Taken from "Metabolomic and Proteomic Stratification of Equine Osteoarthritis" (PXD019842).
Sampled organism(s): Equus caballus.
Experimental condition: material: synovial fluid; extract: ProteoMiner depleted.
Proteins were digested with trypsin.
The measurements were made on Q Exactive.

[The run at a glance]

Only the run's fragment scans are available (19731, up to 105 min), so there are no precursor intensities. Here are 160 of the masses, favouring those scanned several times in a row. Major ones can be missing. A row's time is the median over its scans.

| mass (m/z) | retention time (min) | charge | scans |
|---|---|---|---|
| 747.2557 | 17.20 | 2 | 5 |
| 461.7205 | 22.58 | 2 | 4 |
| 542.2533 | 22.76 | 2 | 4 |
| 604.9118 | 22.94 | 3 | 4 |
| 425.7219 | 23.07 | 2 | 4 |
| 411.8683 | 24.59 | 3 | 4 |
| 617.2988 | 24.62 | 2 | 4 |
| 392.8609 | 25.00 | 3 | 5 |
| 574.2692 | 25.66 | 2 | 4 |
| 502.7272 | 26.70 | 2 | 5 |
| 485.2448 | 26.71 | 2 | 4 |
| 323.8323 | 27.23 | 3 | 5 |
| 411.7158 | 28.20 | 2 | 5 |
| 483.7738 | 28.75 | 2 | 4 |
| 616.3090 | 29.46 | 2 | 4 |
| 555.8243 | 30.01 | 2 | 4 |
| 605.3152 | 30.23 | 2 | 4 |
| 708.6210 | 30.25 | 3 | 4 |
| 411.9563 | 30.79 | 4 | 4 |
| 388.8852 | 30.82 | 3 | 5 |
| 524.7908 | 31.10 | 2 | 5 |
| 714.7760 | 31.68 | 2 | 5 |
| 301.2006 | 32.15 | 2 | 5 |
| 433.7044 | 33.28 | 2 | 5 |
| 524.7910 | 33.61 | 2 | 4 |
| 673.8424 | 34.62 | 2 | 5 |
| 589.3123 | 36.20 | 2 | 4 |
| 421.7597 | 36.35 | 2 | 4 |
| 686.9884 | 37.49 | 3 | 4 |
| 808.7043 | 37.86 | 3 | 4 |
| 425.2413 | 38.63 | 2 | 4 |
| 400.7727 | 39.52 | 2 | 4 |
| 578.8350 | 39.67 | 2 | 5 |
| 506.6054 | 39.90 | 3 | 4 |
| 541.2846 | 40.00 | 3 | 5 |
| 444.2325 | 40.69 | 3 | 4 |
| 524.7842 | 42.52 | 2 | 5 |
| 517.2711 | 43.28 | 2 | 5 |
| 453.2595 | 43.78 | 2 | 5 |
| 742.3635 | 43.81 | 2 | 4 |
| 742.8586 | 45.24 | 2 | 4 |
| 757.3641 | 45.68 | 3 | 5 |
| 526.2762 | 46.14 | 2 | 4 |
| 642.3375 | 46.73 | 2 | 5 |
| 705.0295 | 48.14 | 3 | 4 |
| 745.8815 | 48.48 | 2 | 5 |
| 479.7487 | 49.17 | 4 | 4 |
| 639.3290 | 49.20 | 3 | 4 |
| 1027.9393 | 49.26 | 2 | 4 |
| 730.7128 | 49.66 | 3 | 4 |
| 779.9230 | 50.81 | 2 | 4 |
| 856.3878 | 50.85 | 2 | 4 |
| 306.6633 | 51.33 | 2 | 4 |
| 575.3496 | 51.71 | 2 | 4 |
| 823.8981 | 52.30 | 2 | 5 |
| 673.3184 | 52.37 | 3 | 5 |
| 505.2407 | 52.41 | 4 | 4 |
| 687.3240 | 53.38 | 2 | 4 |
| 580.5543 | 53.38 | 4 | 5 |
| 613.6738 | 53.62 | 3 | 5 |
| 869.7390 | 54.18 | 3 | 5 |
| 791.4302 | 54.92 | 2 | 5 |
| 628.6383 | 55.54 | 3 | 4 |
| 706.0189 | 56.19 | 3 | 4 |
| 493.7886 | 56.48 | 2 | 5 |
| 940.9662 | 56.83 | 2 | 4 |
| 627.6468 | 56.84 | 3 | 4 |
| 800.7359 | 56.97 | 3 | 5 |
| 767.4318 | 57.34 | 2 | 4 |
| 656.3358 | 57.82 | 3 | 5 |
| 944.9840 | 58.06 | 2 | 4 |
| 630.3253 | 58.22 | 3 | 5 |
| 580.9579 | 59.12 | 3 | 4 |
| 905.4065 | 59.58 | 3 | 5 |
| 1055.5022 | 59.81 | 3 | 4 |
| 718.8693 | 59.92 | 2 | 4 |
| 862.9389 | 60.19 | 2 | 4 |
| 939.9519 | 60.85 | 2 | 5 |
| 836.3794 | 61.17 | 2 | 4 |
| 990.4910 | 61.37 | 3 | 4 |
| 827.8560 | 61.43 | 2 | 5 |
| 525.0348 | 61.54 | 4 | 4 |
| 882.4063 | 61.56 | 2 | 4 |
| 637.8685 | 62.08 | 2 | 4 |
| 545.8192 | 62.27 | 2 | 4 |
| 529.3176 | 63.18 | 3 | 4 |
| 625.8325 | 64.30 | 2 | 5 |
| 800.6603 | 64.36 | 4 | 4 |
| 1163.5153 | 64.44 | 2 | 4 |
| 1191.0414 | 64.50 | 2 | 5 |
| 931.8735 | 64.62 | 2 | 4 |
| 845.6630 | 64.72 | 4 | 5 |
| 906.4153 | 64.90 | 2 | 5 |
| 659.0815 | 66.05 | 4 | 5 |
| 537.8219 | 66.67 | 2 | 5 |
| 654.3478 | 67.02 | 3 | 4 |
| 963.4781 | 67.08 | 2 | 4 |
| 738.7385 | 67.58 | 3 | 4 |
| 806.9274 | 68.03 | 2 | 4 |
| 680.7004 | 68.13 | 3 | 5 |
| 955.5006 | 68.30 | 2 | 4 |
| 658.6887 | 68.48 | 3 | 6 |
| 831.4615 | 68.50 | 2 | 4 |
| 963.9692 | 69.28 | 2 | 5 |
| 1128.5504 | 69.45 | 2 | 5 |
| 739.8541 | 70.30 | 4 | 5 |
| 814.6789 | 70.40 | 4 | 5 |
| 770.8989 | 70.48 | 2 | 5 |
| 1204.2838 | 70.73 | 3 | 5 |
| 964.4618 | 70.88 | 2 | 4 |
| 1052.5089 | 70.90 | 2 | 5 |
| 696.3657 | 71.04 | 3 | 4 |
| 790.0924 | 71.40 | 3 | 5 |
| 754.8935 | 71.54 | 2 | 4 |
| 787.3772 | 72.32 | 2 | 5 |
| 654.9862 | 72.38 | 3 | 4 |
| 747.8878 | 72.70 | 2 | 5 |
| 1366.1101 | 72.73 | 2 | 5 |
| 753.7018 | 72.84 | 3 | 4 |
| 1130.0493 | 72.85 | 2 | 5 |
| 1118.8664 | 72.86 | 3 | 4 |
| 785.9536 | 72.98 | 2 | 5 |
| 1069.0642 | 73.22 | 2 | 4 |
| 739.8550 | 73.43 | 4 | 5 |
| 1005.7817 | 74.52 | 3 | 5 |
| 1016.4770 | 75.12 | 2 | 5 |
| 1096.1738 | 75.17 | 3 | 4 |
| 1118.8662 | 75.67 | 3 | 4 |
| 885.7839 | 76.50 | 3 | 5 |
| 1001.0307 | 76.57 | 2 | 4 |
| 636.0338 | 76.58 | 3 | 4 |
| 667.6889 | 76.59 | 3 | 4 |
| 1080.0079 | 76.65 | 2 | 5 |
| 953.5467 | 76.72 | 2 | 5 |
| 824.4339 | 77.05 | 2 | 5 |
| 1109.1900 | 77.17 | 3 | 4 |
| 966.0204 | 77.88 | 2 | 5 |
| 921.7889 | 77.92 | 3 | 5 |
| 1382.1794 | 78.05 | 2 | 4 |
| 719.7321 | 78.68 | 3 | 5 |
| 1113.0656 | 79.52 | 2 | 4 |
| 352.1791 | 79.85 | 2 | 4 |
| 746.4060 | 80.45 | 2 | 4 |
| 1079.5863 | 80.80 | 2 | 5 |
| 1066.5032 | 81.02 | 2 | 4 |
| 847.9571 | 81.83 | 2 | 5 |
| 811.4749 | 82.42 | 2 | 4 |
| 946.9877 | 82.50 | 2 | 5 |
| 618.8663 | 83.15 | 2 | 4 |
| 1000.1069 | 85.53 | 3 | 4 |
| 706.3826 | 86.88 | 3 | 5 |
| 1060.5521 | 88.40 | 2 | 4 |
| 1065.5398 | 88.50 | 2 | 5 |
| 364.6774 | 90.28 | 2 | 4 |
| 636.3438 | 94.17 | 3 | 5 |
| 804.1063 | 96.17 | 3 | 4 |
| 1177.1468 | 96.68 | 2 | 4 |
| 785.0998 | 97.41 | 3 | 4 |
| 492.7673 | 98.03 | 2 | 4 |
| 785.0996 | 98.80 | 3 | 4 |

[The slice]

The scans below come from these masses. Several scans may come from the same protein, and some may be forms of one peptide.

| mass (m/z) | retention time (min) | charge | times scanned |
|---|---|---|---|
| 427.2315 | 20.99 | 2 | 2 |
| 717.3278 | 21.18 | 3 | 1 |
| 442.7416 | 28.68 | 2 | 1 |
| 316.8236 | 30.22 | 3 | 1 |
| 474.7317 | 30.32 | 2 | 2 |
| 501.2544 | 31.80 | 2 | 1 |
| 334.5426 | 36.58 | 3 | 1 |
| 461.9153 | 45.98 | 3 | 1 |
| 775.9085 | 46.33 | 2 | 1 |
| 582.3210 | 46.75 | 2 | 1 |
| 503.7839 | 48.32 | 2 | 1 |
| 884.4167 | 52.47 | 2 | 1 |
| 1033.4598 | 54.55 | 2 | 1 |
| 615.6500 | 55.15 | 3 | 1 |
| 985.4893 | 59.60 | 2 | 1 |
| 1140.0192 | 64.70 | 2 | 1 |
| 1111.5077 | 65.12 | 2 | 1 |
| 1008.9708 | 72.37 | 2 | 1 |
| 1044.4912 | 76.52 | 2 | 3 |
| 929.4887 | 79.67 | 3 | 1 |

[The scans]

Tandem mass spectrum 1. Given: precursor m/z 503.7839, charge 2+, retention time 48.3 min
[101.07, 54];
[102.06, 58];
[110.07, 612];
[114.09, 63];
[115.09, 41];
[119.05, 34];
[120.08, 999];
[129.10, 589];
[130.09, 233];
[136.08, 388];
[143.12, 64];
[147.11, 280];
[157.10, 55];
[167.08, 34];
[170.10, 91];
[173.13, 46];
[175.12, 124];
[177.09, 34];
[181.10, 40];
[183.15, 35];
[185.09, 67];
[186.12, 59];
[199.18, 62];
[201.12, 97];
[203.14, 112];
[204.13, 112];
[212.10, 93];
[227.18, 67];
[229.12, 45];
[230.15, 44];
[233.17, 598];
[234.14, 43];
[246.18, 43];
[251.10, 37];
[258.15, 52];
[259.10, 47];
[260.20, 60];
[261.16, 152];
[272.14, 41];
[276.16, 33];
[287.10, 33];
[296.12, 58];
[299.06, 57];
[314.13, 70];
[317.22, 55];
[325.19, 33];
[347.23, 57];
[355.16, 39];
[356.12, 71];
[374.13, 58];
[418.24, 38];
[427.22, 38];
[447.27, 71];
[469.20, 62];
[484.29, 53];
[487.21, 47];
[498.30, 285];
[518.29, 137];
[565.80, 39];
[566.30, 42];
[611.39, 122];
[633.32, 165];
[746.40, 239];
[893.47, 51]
Best candidate: LFLDGNSIK, 99%
From: Carboxypeptidase N subunit 2 (CPN2, A0A9L0SFU2)
Fragment annotation: 120.08 (imm(F)) | 129.10 (y1-H2O) | 130.09 (y1-NH3) | 147.11 (y1) | 233.17 (a2) | 259.10 (int GNS) | 260.20 (y2) | 261.16 (b2) | 287.10 (int DGN) | 347.23 (y3) | 374.13 (int DGNS) | 518.29 (y5) | 633.32 (y6) | 746.40 (y7) | 893.47 (y8)

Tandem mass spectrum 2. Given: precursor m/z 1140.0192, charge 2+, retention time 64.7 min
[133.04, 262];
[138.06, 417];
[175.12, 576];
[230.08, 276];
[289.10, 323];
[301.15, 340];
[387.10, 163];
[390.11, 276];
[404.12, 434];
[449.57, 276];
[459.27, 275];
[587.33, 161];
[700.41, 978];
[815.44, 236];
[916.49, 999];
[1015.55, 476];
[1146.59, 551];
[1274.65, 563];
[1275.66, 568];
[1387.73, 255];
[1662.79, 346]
Best candidate: GGDVC[Carbamidomethyl]QDC[Carbamidomethyl]IQMVTDIQNAVR, 99%
From: Prosaposin (PSAP, F6YQM5)
Fragment annotation: 133.04 (imm(C(cam))) | 175.12 (y1) | 230.08 (b3) | 289.10 (int C[Carbamidomethyl]Q) | 404.12 (int C[Carbamidomethyl]QD) | 459.27 (y4) | 587.33 (y5) | 700.41 (y6) | 815.44 (y7) | 916.49 (y8) | 1015.55 (y9) | 1146.59 (y10) | 1274.65 (y11) | 1275.66 (y11 isotope) | 1387.73 (y12) | 1662.79 (y14)

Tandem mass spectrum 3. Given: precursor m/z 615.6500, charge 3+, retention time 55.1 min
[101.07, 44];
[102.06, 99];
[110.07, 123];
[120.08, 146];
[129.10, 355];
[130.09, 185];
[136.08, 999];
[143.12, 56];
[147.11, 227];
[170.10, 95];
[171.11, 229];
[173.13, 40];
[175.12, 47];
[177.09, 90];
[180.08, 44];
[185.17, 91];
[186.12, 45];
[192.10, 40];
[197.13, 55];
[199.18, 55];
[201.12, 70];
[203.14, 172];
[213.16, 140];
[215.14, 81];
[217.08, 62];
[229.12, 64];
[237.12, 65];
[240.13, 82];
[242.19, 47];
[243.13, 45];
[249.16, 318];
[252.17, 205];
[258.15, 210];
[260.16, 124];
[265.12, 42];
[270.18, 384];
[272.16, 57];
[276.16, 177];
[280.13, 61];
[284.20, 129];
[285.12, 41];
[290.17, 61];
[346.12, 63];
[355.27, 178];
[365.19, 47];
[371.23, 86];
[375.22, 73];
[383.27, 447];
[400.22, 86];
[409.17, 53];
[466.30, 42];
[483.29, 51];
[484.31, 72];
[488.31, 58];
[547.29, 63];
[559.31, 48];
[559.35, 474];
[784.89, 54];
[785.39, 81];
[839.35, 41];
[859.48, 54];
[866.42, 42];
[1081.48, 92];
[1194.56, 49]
Best candidate: IYTDELNHEIELVEK, 99%
From: AIG1-type G domain-containing protein (LOC100147160, A0A3Q2GW83)
Fragment annotation: 102.06 (imm(E)) | 110.07 (imm(H)) | 129.10 (y1-H2O) | 130.09 (y1-NH3) | 136.08 (imm(Y)) | 147.11 (y1) | 249.16 (a2) | 258.15 (y2-H2O) | 276.16 (y2) | 346.12 (int TDE) | 365.19 (int LNH) | 375.22 (y3) | 488.31 (y4) | 784.89 (y13++) | 785.39 (b13++) | 859.48 (y7) | 866.42 (y14++)

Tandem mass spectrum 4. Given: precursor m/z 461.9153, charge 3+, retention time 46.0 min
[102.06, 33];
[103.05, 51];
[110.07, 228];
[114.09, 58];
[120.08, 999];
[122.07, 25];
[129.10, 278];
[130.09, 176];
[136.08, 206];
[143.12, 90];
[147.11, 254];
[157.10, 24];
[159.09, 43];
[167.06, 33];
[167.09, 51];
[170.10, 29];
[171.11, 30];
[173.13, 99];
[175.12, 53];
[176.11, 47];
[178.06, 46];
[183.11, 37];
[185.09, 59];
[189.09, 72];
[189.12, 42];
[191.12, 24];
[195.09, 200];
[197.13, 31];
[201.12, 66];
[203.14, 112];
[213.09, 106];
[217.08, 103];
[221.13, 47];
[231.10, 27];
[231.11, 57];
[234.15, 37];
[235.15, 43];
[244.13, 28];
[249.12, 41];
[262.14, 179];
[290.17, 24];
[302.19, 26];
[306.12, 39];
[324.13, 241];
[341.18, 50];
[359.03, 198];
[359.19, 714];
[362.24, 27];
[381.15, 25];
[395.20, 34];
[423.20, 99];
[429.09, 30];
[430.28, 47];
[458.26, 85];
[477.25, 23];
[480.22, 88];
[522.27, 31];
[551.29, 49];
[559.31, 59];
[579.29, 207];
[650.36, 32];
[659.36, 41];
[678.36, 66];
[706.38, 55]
Best candidate: GHEVVGVFTVPDK, 99%
From: 10-formyltetrahydrofolate dehydrogenase (ALDH1L1, H9H007)
Fragment annotation: 102.06 (imm(E)) | 110.07 (imm(H)) | 120.08 (imm(F)) | 129.10 (y1-H2O) | 130.09 (y1-NH3) | 147.11 (y1) | 157.10 (int VG) | 167.09 (a2) | 173.13 (int TV-CO) | 183.11 (int TV-H2O) | 185.09 (int PD-CO) | 195.09 (b2) | 197.13 (int VP) | 201.12 (int TV) | 213.09 (int PD) | 221.13 (int FT-CO) | 231.11 (int FT-H2O) | 244.13 (y2-H2O) | 249.12 (int FT) | 262.14 (y2) | 306.12 (b3-H2O) | 324.13 (b3) | 341.18 (y3-H2O) | 359.19 (y3) | 395.20 (a4) | 423.20 (b4) | 458.26 (y4) | 522.27 (b5) | 551.29 (a6) | 559.31 (y5) | 579.29 (b6) | 650.36 (a7) | 678.36 (b7) | 706.38 (y6)

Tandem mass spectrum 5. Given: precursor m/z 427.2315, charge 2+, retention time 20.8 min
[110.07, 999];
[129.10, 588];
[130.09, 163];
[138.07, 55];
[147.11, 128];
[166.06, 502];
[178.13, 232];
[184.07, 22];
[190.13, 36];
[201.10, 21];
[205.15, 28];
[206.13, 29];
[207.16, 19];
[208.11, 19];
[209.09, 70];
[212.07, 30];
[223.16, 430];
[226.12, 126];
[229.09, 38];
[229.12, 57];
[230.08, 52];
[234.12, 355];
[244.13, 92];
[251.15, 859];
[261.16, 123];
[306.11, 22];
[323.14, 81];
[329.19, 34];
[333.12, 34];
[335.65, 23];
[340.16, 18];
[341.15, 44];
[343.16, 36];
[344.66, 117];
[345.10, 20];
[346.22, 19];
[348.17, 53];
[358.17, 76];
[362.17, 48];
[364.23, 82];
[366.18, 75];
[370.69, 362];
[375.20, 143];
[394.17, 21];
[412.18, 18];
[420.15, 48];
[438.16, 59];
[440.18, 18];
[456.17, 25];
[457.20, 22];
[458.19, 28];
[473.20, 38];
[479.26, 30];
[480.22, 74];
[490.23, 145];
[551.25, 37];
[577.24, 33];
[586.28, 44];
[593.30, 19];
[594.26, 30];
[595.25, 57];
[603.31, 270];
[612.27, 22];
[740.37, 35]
Best candidate: LHLN[Deamidated]NNK, 50%; LHIN[Deamidated]NNK, 50%
From: SLIT and NTRK like family member 5 (SLITRK5, A0A3Q2L413)
Fragment annotation, taking the likeliest candidate: 110.07 (imm(H)) | 129.10 (y1-H2O) | 130.09 (y1-NH3) | 147.11 (y1) | 201.10 (int NN-CO) | 223.16 (a2) | 229.09 (int NN) | 229.12 (int LN[Deamidated]) | 230.08 (int N[Deamidated]N) | 244.13 (y2-NH3) | 251.15 (b2) | 261.16 (y2) | 343.16 (int LN[Deamidated]N) | 346.22 (b3-H2O) | 358.17 (y3-NH3) | 362.17 (y6-NH3++) | 364.23 (b3) | 366.18 (int HLN[Deamidated]) | 370.69 (y6++) | 375.20 (y3) | 457.20 (int LN[Deamidated]NN) | 473.20 (y4-NH3) | 479.26 (b4) | 480.22 (int HLN[Deamidated]N) | 490.23 (y4) | 586.28 (y5-NH3) | 593.30 (b5) | 603.31 (y5) | 740.37 (y6)

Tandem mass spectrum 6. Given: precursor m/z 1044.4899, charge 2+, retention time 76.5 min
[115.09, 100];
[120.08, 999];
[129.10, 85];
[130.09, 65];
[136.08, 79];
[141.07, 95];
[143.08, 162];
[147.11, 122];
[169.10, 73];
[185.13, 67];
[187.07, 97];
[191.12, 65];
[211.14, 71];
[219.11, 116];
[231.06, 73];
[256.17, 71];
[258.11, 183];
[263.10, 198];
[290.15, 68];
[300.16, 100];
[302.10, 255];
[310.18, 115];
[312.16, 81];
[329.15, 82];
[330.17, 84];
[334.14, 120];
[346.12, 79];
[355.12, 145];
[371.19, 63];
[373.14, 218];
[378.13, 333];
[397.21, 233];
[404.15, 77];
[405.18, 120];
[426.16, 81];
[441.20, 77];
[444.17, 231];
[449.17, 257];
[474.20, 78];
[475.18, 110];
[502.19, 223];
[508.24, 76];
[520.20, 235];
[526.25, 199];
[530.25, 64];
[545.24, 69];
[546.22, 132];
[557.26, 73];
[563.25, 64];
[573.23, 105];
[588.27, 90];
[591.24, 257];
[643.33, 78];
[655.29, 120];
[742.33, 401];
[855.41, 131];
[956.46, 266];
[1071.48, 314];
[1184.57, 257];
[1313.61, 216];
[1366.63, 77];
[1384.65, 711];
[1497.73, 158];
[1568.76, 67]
Best candidate: AAFDDAIAELDTLSEESYK, 99%
From: 14-3-3 protein epsilon (YWHAE, F6XA04)
Fragment annotation: 115.09 (a2) | 120.08 (imm(F)) | 129.10 (y1-H2O) | 130.09 (y1-NH3) | 136.08 (imm(Y)) | 143.08 (b2) | 147.11 (y1) | 185.13 (int AI) | 187.07 (int DA) | 191.12 (int AF-CO) | 219.11 (int AF) | 231.06 (int DD) | 256.17 (int AIA) | 263.10 (int FD) | 290.15 (b3) | 300.16 (int DAI) | 302.10 (int DDA) | 310.18 (y2) | 312.16 (int LDT-H2O) | 330.17 (int LDT) | 334.14 (int AFD) | 346.12 (int SEE) | 371.19 (int DAIA) | 378.13 (int FDD) | 397.21 (y3) | 405.18 (b4) | 449.17 (int AFDD) | 502.19 (b5-H2O) | 508.24 (y4-H2O) | 520.20 (b5) | 526.25 (y4) | 563.25 (a6) | 573.23 (b6-H2O) | 591.24 (b6) | 655.29 (y5) | 742.33 (y6) | 855.41 (y7) | 956.46 (y8) | 1071.48 (y9) | 1184.57 (y10) | 1313.61 (y11) | 1366.63 (y12-H2O) | 1384.65 (y12) | 1497.73 (y13) | 1568.76 (y14)

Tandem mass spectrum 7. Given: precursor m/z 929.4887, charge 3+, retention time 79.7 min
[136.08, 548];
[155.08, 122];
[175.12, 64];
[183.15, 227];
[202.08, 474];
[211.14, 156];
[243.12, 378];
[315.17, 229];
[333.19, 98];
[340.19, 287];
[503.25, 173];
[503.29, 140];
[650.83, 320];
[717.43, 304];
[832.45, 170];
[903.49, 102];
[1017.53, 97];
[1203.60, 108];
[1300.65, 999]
Best candidate: SNLVGMGVIPLEYLPGENADTLGLTGR, 90%
From: Cytoplasmic aconitate hydratase (ACO1, A0A9L0STE1)
Fragment annotation: 136.08 (imm(Y)) | 155.08 (int PG) | 175.12 (y1) | 183.15 (int IP-CO) | 202.08 (b2) | 211.14 (int IP) | 315.17 (b3) | 333.19 (y3) | 340.19 (int PLE) | 503.25 (int PLEY) | 503.29 (y5) | 650.83 (y13++) | 717.43 (y7) | 832.45 (y8) | 903.49 (y9) | 1017.53 (y10) | 1203.60 (y12) | 1300.65 (y13)

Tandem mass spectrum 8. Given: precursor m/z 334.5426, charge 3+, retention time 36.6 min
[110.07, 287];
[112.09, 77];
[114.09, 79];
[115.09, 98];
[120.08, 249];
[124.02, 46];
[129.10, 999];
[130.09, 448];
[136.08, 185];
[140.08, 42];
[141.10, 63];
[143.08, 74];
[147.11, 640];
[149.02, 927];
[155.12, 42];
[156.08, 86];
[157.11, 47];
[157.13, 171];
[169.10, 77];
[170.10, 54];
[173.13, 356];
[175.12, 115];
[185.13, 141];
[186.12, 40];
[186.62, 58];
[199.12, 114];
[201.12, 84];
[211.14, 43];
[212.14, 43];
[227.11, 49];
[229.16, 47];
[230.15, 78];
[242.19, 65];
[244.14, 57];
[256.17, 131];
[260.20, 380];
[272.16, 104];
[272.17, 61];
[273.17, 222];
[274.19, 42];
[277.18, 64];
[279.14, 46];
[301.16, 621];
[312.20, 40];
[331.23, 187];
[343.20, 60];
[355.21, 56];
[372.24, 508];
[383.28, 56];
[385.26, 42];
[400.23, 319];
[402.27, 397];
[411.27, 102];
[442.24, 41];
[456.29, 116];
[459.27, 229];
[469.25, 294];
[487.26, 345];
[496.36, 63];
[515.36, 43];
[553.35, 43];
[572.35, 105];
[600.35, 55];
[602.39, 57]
Best candidate: RSGVSLAALK, 99%
From: H1.3 linker histone, cluster member (H1-2, F6S2F8)
Fragment annotation: 112.09 (imm(R-NH3)) | 129.10 (y1-H2O) | 130.09 (y1-NH3) | 147.11 (y1) | 227.11 (b2-NH3) | 242.19 (y2-H2O) | 244.14 (b2) | 256.17 (int LAA) | 260.20 (y2) | 272.16 (int SLA) | 273.17 (a3) | 301.16 (b3) | 331.23 (y3) | 343.20 (int SLAA) | 372.24 (a4) | 400.23 (b4) | 402.27 (y4) | 459.27 (a5) | 469.25 (b5-H2O) | 487.26 (b5) | 515.36 (y5) | 572.35 (a6) | 600.35 (b6) | 602.39 (y6)

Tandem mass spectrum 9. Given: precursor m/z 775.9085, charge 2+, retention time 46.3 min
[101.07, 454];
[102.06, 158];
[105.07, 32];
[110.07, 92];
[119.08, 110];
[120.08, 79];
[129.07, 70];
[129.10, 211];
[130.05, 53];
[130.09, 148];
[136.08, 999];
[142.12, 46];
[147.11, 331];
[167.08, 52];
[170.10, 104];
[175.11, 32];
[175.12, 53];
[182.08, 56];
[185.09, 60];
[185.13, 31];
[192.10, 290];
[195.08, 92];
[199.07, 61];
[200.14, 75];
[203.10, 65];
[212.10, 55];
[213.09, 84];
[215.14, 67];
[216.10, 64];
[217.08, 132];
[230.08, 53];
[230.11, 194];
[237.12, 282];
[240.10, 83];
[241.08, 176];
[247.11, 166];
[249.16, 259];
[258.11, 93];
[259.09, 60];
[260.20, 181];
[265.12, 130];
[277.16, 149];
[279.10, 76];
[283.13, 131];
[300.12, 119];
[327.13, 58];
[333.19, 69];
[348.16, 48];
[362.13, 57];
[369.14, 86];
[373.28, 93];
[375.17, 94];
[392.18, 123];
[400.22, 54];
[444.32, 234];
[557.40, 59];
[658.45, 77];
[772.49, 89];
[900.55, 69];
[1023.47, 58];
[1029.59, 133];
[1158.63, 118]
Best candidate: YTQEEQNTIALIK, 99%
From: AIG1-type G domain-containing protein (LOC100147160, A0A3Q2GW83)
Fragment annotation: 101.07 (imm(Q)) | 102.06 (imm(E)) | 129.10 (y1-H2O) | 130.09 (y1-NH3) | 136.08 (imm(Y)) | 147.11 (y1) | 185.13 (int IA) | 212.10 (int TQ-H2O) | 215.14 (int TI) | 216.10 (int NT) | 230.11 (int TQ) | 237.12 (a2) | 240.10 (int QE-H2O) | 241.08 (int EE-H2O) | 247.11 (b2-H2O) | 258.11 (int QE) | 259.09 (int EE) | 260.20 (y2) | 265.12 (b2) | 373.28 (y3) | 375.17 (b3-H2O) | 400.22 (int NTIA) | 444.32 (y4) | 557.40 (y5) | 658.45 (y6) | 772.49 (y7) | 900.55 (y8) | 1029.59 (y9) | 1158.63 (y10)

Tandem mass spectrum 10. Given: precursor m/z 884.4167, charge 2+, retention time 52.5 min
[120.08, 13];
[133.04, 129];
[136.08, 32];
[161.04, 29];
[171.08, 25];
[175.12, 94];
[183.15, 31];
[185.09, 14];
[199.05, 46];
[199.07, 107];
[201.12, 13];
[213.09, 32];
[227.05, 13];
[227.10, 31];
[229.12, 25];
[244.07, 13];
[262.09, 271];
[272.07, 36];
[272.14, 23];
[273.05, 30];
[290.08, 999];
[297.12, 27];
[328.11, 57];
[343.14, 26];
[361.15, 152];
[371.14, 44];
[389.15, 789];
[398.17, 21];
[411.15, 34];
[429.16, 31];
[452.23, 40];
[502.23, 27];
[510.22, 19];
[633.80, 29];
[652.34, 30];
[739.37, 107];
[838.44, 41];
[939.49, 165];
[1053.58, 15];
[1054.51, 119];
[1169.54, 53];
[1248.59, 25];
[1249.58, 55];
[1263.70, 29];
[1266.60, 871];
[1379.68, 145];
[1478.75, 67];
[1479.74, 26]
Best candidate: C[Carbamidomethyl]EVLPDDTVSSLYNR, 99%
From: 10-formyltetrahydrofolate dehydrogenase (ALDH1L1, H9H007)
Fragment annotation: 133.04 (a1) | 136.08 (imm(Y)) | 175.12 (y1) | 185.09 (int PD-CO) | 201.12 (int TV) | 213.09 (int PD) | 229.12 (int EV) | 262.09 (a2) | 272.07 (b2-H2O) | 272.14 (y2-NH3) | 290.08 (b2) | 328.11 (int PDD) | 361.15 (a3) | 371.14 (b3-H2O) | 389.15 (b3) | 429.16 (int PDDT) | 452.23 (y3) | 502.23 (b4) | 633.80 (y11++) | 652.34 (y5) | 739.37 (y6) | 838.44 (y7) | 939.49 (y8) | 1054.51 (y9) | 1169.54 (y10) | 1248.59 (y11-H2O) | 1249.58 (y11-NH3) | 1266.60 (y11) | 1379.68 (y12) | 1478.75 (y13)

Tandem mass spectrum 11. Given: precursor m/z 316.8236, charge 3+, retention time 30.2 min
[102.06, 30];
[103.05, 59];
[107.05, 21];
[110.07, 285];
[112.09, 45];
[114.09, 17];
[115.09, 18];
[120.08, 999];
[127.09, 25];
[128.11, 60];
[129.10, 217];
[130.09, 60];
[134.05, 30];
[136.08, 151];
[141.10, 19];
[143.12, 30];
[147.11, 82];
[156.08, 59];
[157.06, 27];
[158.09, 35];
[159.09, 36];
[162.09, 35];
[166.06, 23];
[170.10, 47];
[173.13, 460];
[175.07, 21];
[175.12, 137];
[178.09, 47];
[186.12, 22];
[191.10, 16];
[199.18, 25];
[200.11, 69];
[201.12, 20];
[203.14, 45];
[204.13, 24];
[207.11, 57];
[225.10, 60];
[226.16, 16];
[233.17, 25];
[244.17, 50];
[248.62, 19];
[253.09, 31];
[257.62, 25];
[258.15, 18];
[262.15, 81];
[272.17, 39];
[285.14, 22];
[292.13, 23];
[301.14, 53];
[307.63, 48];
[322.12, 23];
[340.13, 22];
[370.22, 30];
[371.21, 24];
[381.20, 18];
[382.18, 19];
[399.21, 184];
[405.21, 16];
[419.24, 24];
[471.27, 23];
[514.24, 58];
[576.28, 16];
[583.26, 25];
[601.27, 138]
Best candidate: SLFSDHSR, 99%
From: Histamine N-methyltransferase (HNMT, F7ATK9)
Fragment annotation: 110.07 (imm(H)) | 112.09 (imm(R-NH3)) | 120.08 (imm(F)) | 158.09 (y1-NH3) | 173.13 (a2) | 175.12 (y1) | 191.10 (y3-H2O++) | 200.11 (y3++) | 201.12 (b2) | 225.10 (int HS) | 248.62 (y4-H2O++) | 253.09 (int DH) | 257.62 (y4++) | 262.15 (y2) | 292.13 (y5-H2O++) | 301.14 (y5++) | 322.12 (int SDH-H2O) | 340.13 (int SDH) | 381.20 (y3-H2O) | 382.18 (y3-NH3) | 399.21 (y3) | 514.24 (y4) | 583.26 (y5-H2O) | 601.27 (y5)

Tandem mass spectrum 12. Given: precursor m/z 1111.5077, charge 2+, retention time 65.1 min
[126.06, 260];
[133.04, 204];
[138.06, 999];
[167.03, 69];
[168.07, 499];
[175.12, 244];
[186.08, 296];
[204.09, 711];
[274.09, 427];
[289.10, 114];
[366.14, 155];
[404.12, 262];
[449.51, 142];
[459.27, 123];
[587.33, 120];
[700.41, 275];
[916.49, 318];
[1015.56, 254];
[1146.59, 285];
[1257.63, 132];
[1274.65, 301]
Against scan 2, the neutral mass is about 57.02 Da lighter. Shared peaks include scan 2's y1, y4, y5, y6, y8, y9, y10 and y11.
Best candidate: GDVC[Carbamidomethyl]QDC[Carbamidomethyl]IQMVTDIQNAVR, 90%
From: Prosaposin (PSAP, F6YQM5)
Fragment annotation: 133.04 (imm(C(cam))) | 175.12 (y1) | 404.12 (int C[Carbamidomethyl]QD) | 459.27 (y4) | 587.33 (y5) | 700.41 (y6) | 916.49 (y8) | 1015.56 (y9) | 1146.59 (y10) | 1257.63 (y11-NH3) | 1274.65 (y11)

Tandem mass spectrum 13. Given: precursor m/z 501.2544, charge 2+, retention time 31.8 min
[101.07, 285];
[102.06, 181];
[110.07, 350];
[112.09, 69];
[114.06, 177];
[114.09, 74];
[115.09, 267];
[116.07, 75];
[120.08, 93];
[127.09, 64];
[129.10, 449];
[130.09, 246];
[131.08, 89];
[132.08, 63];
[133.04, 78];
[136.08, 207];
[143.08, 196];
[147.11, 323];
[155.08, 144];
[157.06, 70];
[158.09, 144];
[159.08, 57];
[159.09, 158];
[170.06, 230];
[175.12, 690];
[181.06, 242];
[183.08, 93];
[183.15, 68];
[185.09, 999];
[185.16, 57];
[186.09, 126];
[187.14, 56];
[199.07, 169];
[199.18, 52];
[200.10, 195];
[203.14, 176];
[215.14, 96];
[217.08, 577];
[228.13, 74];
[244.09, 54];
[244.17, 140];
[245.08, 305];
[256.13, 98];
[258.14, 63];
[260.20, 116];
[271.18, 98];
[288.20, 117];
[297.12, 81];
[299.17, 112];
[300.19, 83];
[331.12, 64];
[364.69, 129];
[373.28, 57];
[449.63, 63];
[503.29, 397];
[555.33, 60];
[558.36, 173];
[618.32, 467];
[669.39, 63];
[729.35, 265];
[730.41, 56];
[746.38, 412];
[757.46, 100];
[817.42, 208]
Best candidate: [Acetyl]-AAAQDNTLR, 99%
From: AIG1-type G domain-containing protein (LOC100147160, A0A3Q2GW83)
Fragment annotation: 101.07 (imm(Q)) | 112.09 (imm(R-NH3)) | 114.06 (b1) | 158.09 (y1-NH3) | 175.12 (y1) | 185.09 (b2) | 228.13 (a3) | 256.13 (b3) | 271.18 (y2-NH3) | 288.20 (y2) | 331.12 (int DNT) | 364.69 (y6-H2O++) | 503.29 (y4) | 618.32 (y5) | 729.35 (y6-NH3) | 746.38 (y6) | 817.42 (y7)

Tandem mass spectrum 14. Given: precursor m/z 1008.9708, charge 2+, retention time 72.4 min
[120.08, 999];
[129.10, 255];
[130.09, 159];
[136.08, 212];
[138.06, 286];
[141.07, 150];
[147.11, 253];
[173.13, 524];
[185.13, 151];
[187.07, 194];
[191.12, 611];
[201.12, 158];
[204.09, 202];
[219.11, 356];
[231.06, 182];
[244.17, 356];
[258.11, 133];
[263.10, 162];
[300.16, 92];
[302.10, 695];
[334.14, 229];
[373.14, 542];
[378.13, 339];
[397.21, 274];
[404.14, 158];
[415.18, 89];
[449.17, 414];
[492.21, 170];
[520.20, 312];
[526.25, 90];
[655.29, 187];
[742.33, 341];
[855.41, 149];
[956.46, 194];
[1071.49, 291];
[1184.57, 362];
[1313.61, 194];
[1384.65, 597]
Compared with scan 6, this peptide measures about 71.04 Da lighter. The peaks in common include scan 6's y5, y6, y7, y8, y9, y10, y11 and y12. Moved by the same mass: that scan's b3 to 219.11 (b2 here), b4 to 334.14 (b3 here), b5 to 449.17 (b4 here), b6 to 520.20 (b5 here).
Best candidate: AFDDAIAELDTLSEESYK, 99%
From: 14-3-3 protein epsilon (YWHAE, F6XA04)
Fragment annotation: 120.08 (imm(F)) | 129.10 (y1-H2O) | 130.09 (y1-NH3) | 136.08 (imm(Y)) | 147.11 (y1) | 173.13 (int LS-CO) | 185.13 (int AI) | 187.07 (int DA) | 191.12 (a2) | 201.12 (int LS) | 219.11 (b2) | 231.06 (int DD) | 263.10 (int FD) | 300.16 (int DAI) | 302.10 (int DDA) | 334.14 (b3) | 378.13 (int FDD) | 397.21 (y3) | 415.18 (int DDAI) | 449.17 (b4) | 492.21 (a5) | 520.20 (b5) | 526.25 (y4) | 655.29 (y5) | 742.33 (y6) | 855.41 (y7) | 956.46 (y8) | 1071.49 (y9) | 1184.57 (y10) | 1313.61 (y11) | 1384.65 (y12)

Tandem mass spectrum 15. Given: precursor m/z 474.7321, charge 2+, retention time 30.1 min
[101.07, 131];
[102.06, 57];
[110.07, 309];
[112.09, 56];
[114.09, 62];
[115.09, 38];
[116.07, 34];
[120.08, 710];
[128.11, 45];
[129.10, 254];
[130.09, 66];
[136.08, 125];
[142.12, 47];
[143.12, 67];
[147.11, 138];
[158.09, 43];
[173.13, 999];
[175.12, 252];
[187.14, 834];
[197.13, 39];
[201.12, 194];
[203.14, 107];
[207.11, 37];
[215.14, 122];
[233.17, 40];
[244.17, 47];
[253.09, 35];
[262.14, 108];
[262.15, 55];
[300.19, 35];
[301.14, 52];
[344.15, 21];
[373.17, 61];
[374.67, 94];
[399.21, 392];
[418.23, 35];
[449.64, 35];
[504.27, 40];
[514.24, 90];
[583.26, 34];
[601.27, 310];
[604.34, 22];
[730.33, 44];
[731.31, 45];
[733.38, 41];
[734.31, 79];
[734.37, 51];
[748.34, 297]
The same neutral mass as scan 11, at another charge and at about the same time. The peaks in common include scan 11's b2, y1, y2, y3, y4, y5 and y5++.
Best candidate: SLFSDHSR, 99%
From: Histamine N-methyltransferase (HNMT, F7ATK9)
Fragment annotation: 110.07 (imm(H)) | 112.09 (imm(R-NH3)) | 120.08 (imm(F)) | 158.09 (y1-NH3) | 173.13 (a2) | 175.12 (y1) | 201.12 (b2) | 253.09 (int DH) | 262.15 (y2) | 301.14 (y5++) | 374.67 (y6++) | 399.21 (y3) | 514.24 (y4) | 583.26 (y5-H2O) | 601.27 (y5) | 730.33 (y6-H2O) | 731.31 (y6-NH3) | 748.34 (y6)

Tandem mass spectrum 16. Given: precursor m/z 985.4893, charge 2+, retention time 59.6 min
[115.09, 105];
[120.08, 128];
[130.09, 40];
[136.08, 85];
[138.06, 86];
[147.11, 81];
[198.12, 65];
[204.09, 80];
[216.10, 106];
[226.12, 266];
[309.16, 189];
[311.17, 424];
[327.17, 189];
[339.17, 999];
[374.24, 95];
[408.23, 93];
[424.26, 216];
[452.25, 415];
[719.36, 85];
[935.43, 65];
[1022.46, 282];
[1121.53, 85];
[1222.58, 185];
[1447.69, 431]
Best candidate: [Gln->pyro-Glu]-QNLLAPQTVSSEETDNLK, 99%
From: Secreted phosphoprotein 1 (SPP1, F7AYC1)
Fragment annotation: 130.09 (y1-NH3) | 147.11 (y1) | 198.12 (int PQ-CO) | 226.12 (int PQ) | 309.16 (int PQT-H2O) | 311.17 (a3) | 327.17 (int PQT) | 339.17 (b3) | 374.24 (y3) | 424.26 (a4) | 452.25 (b4) | 719.36 (y6) | 935.43 (y8) | 1022.46 (y9) | 1121.53 (y10) | 1222.58 (y11) | 1447.69 (y13)

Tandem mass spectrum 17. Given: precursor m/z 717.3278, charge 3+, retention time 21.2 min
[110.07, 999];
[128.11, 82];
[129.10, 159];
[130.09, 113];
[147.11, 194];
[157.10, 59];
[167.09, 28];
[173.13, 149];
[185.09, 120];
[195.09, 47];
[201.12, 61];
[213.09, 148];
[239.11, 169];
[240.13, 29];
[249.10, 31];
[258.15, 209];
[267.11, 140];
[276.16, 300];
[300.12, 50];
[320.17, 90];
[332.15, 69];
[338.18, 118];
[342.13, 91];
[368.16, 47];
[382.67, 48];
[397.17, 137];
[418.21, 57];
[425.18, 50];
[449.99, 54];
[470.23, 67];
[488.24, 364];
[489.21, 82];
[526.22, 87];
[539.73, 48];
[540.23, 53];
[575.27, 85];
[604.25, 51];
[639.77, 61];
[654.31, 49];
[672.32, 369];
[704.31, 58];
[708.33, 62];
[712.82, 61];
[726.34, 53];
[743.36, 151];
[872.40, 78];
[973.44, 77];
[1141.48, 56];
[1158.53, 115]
Best candidate: VTHETSAHEGQTEAPSPDEK, 99%
From: Ubiquitin carboxyl-terminal hydrolase (LOC100050355, A0A9R1SJZ0)
Fragment annotation: 110.07 (imm(H)) | 129.10 (y1-H2O) | 130.09 (y1-NH3) | 147.11 (y1) | 157.10 (int PS-CO) | 173.13 (a2) | 185.09 (int PS) | 201.12 (b2) | 213.09 (int PD) | 239.11 (int TH) | 249.10 (int HE-H2O) | 258.15 (y2-H2O) | 267.11 (int HE) | 276.16 (y2) | 300.12 (int SPD) | 320.17 (b3-H2O) | 338.18 (b3) | 342.13 (int PDE) | 368.16 (int THE) | 397.17 (int PSPD) | 425.18 (int SAHE) | 470.23 (y4-H2O) | 488.24 (y4) | 575.27 (y5) | 654.31 (y6-H2O) | 672.32 (y6) | 704.31 (b13++) | 708.33 (b7-H2O) | 712.82 (y13++) | 726.34 (b7) | 743.36 (y7) | 872.40 (y8) | 973.44 (y9) | 1158.53 (y11)

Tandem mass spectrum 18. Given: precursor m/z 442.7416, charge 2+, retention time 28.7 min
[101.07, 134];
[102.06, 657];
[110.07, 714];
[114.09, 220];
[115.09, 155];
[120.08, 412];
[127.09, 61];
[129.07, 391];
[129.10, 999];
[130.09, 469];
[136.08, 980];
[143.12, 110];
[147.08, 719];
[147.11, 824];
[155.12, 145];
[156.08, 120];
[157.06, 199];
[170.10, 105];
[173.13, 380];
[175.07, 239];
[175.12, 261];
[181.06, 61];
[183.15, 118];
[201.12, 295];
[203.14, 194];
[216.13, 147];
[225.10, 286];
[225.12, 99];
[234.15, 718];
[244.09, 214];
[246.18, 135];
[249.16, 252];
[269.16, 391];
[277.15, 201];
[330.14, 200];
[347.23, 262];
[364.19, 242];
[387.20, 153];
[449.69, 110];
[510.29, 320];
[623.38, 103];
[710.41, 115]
Best candidate: SSSIYISK, 99%
From: UDP-glucose 6-dehydrogenase (UGDH, A0A3Q2HZR9)
Fragment annotation: 129.10 (y1-H2O) | 130.09 (y1-NH3) | 136.08 (imm(Y)) | 147.08 (a2) | 147.11 (y1) | 157.06 (b2-H2O) | 173.13 (int SI-CO) | 175.07 (b2) | 201.12 (int SI) | 216.13 (y2-H2O) | 234.15 (y2) | 244.09 (b3-H2O) | 249.16 (int IY-CO) | 277.15 (int IY) | 347.23 (y3) | 364.19 (int SIY) | 510.29 (y4) | 623.38 (y5) | 710.41 (y6)

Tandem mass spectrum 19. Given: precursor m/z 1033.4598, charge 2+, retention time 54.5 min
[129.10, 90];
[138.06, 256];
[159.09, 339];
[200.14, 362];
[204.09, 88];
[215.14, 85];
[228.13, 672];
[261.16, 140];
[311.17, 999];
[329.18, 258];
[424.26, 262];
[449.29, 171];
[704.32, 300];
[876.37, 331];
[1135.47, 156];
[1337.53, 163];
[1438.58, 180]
Best candidate: NLTLWTSDMQGDGEEQNK, 90%
From: 14-3-3 protein epsilon (YWHAE, F6XA04)
Fragment annotation: 129.10 (y1-H2O) | 159.09 (imm(W)) | 200.14 (a2) | 215.14 (int LT) | 228.13 (b2) | 261.16 (y2) | 311.17 (b3-H2O) | 329.18 (b3) | 424.26 (b4-H2O) | 704.32 (y6) | 876.37 (y8) | 1135.47 (y10) | 1337.53 (y12) | 1438.58 (y13)

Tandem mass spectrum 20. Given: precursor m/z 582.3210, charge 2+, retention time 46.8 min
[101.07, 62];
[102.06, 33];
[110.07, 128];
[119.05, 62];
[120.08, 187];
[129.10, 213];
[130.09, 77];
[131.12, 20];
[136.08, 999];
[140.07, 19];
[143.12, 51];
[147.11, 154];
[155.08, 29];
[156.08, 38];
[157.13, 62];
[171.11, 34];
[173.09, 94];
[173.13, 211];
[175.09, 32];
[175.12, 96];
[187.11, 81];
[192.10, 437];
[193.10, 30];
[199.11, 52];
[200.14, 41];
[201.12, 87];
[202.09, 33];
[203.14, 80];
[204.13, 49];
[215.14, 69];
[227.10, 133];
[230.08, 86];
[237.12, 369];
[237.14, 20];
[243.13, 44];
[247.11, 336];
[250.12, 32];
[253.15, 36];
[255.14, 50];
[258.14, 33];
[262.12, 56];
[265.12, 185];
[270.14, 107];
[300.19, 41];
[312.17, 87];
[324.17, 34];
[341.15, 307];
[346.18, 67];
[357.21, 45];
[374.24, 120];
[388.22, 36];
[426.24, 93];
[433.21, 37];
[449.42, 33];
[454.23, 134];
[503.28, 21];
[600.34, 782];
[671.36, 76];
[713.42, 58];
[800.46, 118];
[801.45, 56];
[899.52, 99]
Best candidate: YTVSIPENLK, 99%
From: Cytoplasmic aconitate hydratase (ACO1, A0A9L0STE1)
Fragment annotation: 102.06 (imm(E)) | 129.10 (y1-H2O) | 130.09 (y1-NH3) | 136.08 (imm(Y)) | 147.11 (y1) | 173.13 (int TV-CO) | 187.11 (int VS) | 199.11 (int PE-CO) | 201.12 (int TV) | 227.10 (int PE) | 237.12 (a2) | 247.11 (b2-H2O) | 265.12 (b2) | 300.19 (int VSI) | 341.15 (int PEN) | 346.18 (b3-H2O) | 357.21 (y6++) | 374.24 (y3) | 433.21 (b4-H2O) | 454.23 (int IPEN) | 503.28 (y4) | 600.34 (y5) | 713.42 (y6) | 800.46 (y7) | 899.52 (y8)

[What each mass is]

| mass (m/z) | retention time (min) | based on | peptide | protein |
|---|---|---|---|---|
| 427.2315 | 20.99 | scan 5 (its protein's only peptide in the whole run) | LHLN[Deamidated]NNK (I or L uncertain) | SLITRK5 (rests on one peptide) |
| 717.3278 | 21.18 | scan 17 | VTHETSAHEGQTEAPSPDEK | Ubiquitin carboxyl-terminal hydrolase (A0A9R1SJZ0) |
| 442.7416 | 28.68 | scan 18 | SSSIYISK | UGDH |
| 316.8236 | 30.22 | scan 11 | SLFSDHSR | HNMT |
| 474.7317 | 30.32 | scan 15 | SLFSDHSR | HNMT |
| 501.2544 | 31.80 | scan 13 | [Acetyl]-AAAQDNTLR | AIG1-type G domain-containing protein (A0A3Q2GW83) |
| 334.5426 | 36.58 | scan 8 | RSGVSLAALK | H1-2 |
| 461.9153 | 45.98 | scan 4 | GHEVVGVFTVPDK | ALDH1L1 |
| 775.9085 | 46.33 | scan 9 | YTQEEQNTIALIK | AIG1-type G domain-containing protein (A0A3Q2GW83) |
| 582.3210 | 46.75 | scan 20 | YTVSIPENLK | ACO1 |
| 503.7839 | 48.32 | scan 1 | LFLDGNSIK | CPN2 |
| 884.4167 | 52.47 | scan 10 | C[Carbamidomethyl]EVLPDDTVSSLYNR | ALDH1L1 |
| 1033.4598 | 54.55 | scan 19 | NLTLWTSDMQGDGEEQNK | YWHAE |
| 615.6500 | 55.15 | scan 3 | IYTDELNHEIELVEK | AIG1-type G domain-containing protein (A0A3Q2GW83) |
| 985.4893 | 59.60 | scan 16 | [Gln->pyro-Glu]-QNLLAPQTVSSEETDNLK | SPP1 |
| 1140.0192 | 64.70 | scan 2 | GGDVC[Carbamidomethyl]QDC[Carbamidomethyl]IQMVTDIQNAVR | PSAP |
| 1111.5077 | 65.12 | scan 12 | GDVC[Carbamidomethyl]QDC[Carbamidomethyl]IQMVTDIQNAVR | PSAP |
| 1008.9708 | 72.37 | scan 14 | AFDDAIAELDTLSEESYK | YWHAE |
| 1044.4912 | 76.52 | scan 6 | AAFDDAIAELDTLSEESYK | YWHAE |
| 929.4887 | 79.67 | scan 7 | SNLVGMGVIPLEYLPGENADTLGLTGR | ACO1 |

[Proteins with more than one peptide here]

- Scans 2 and 12: 2 peptides of Prosaposin (PSAP, F6YQM5). These scans cover residues 194-213 of its 551 residues.
- Scans 3, 9 and 13: 3 peptides of AIG1-type G domain-containing protein (LOC100147160, A0A3Q2GW83). These scans cover residues 2-10, 104-116 and 221-235 of its 291 residues.
- Scans 4 and 10: 2 peptides of 10-formyltetrahydrofolate dehydrogenase (ALDH1L1, H9H007). These scans cover residues 23-35 and 152-166 of its 914 residues.
- Scans 6, 14 and 19: 3 peptides of 14-3-3 protein epsilon (YWHAE, F6XA04). These scans cover residues 189-207 and 219-236 of its 247 residues.
- Scans 7 and 20: 2 peptides of Cytoplasmic aconitate hydratase (ACO1, A0A9L0STE1). These scans cover residues 923-949 and 952-961 of its 1006 residues.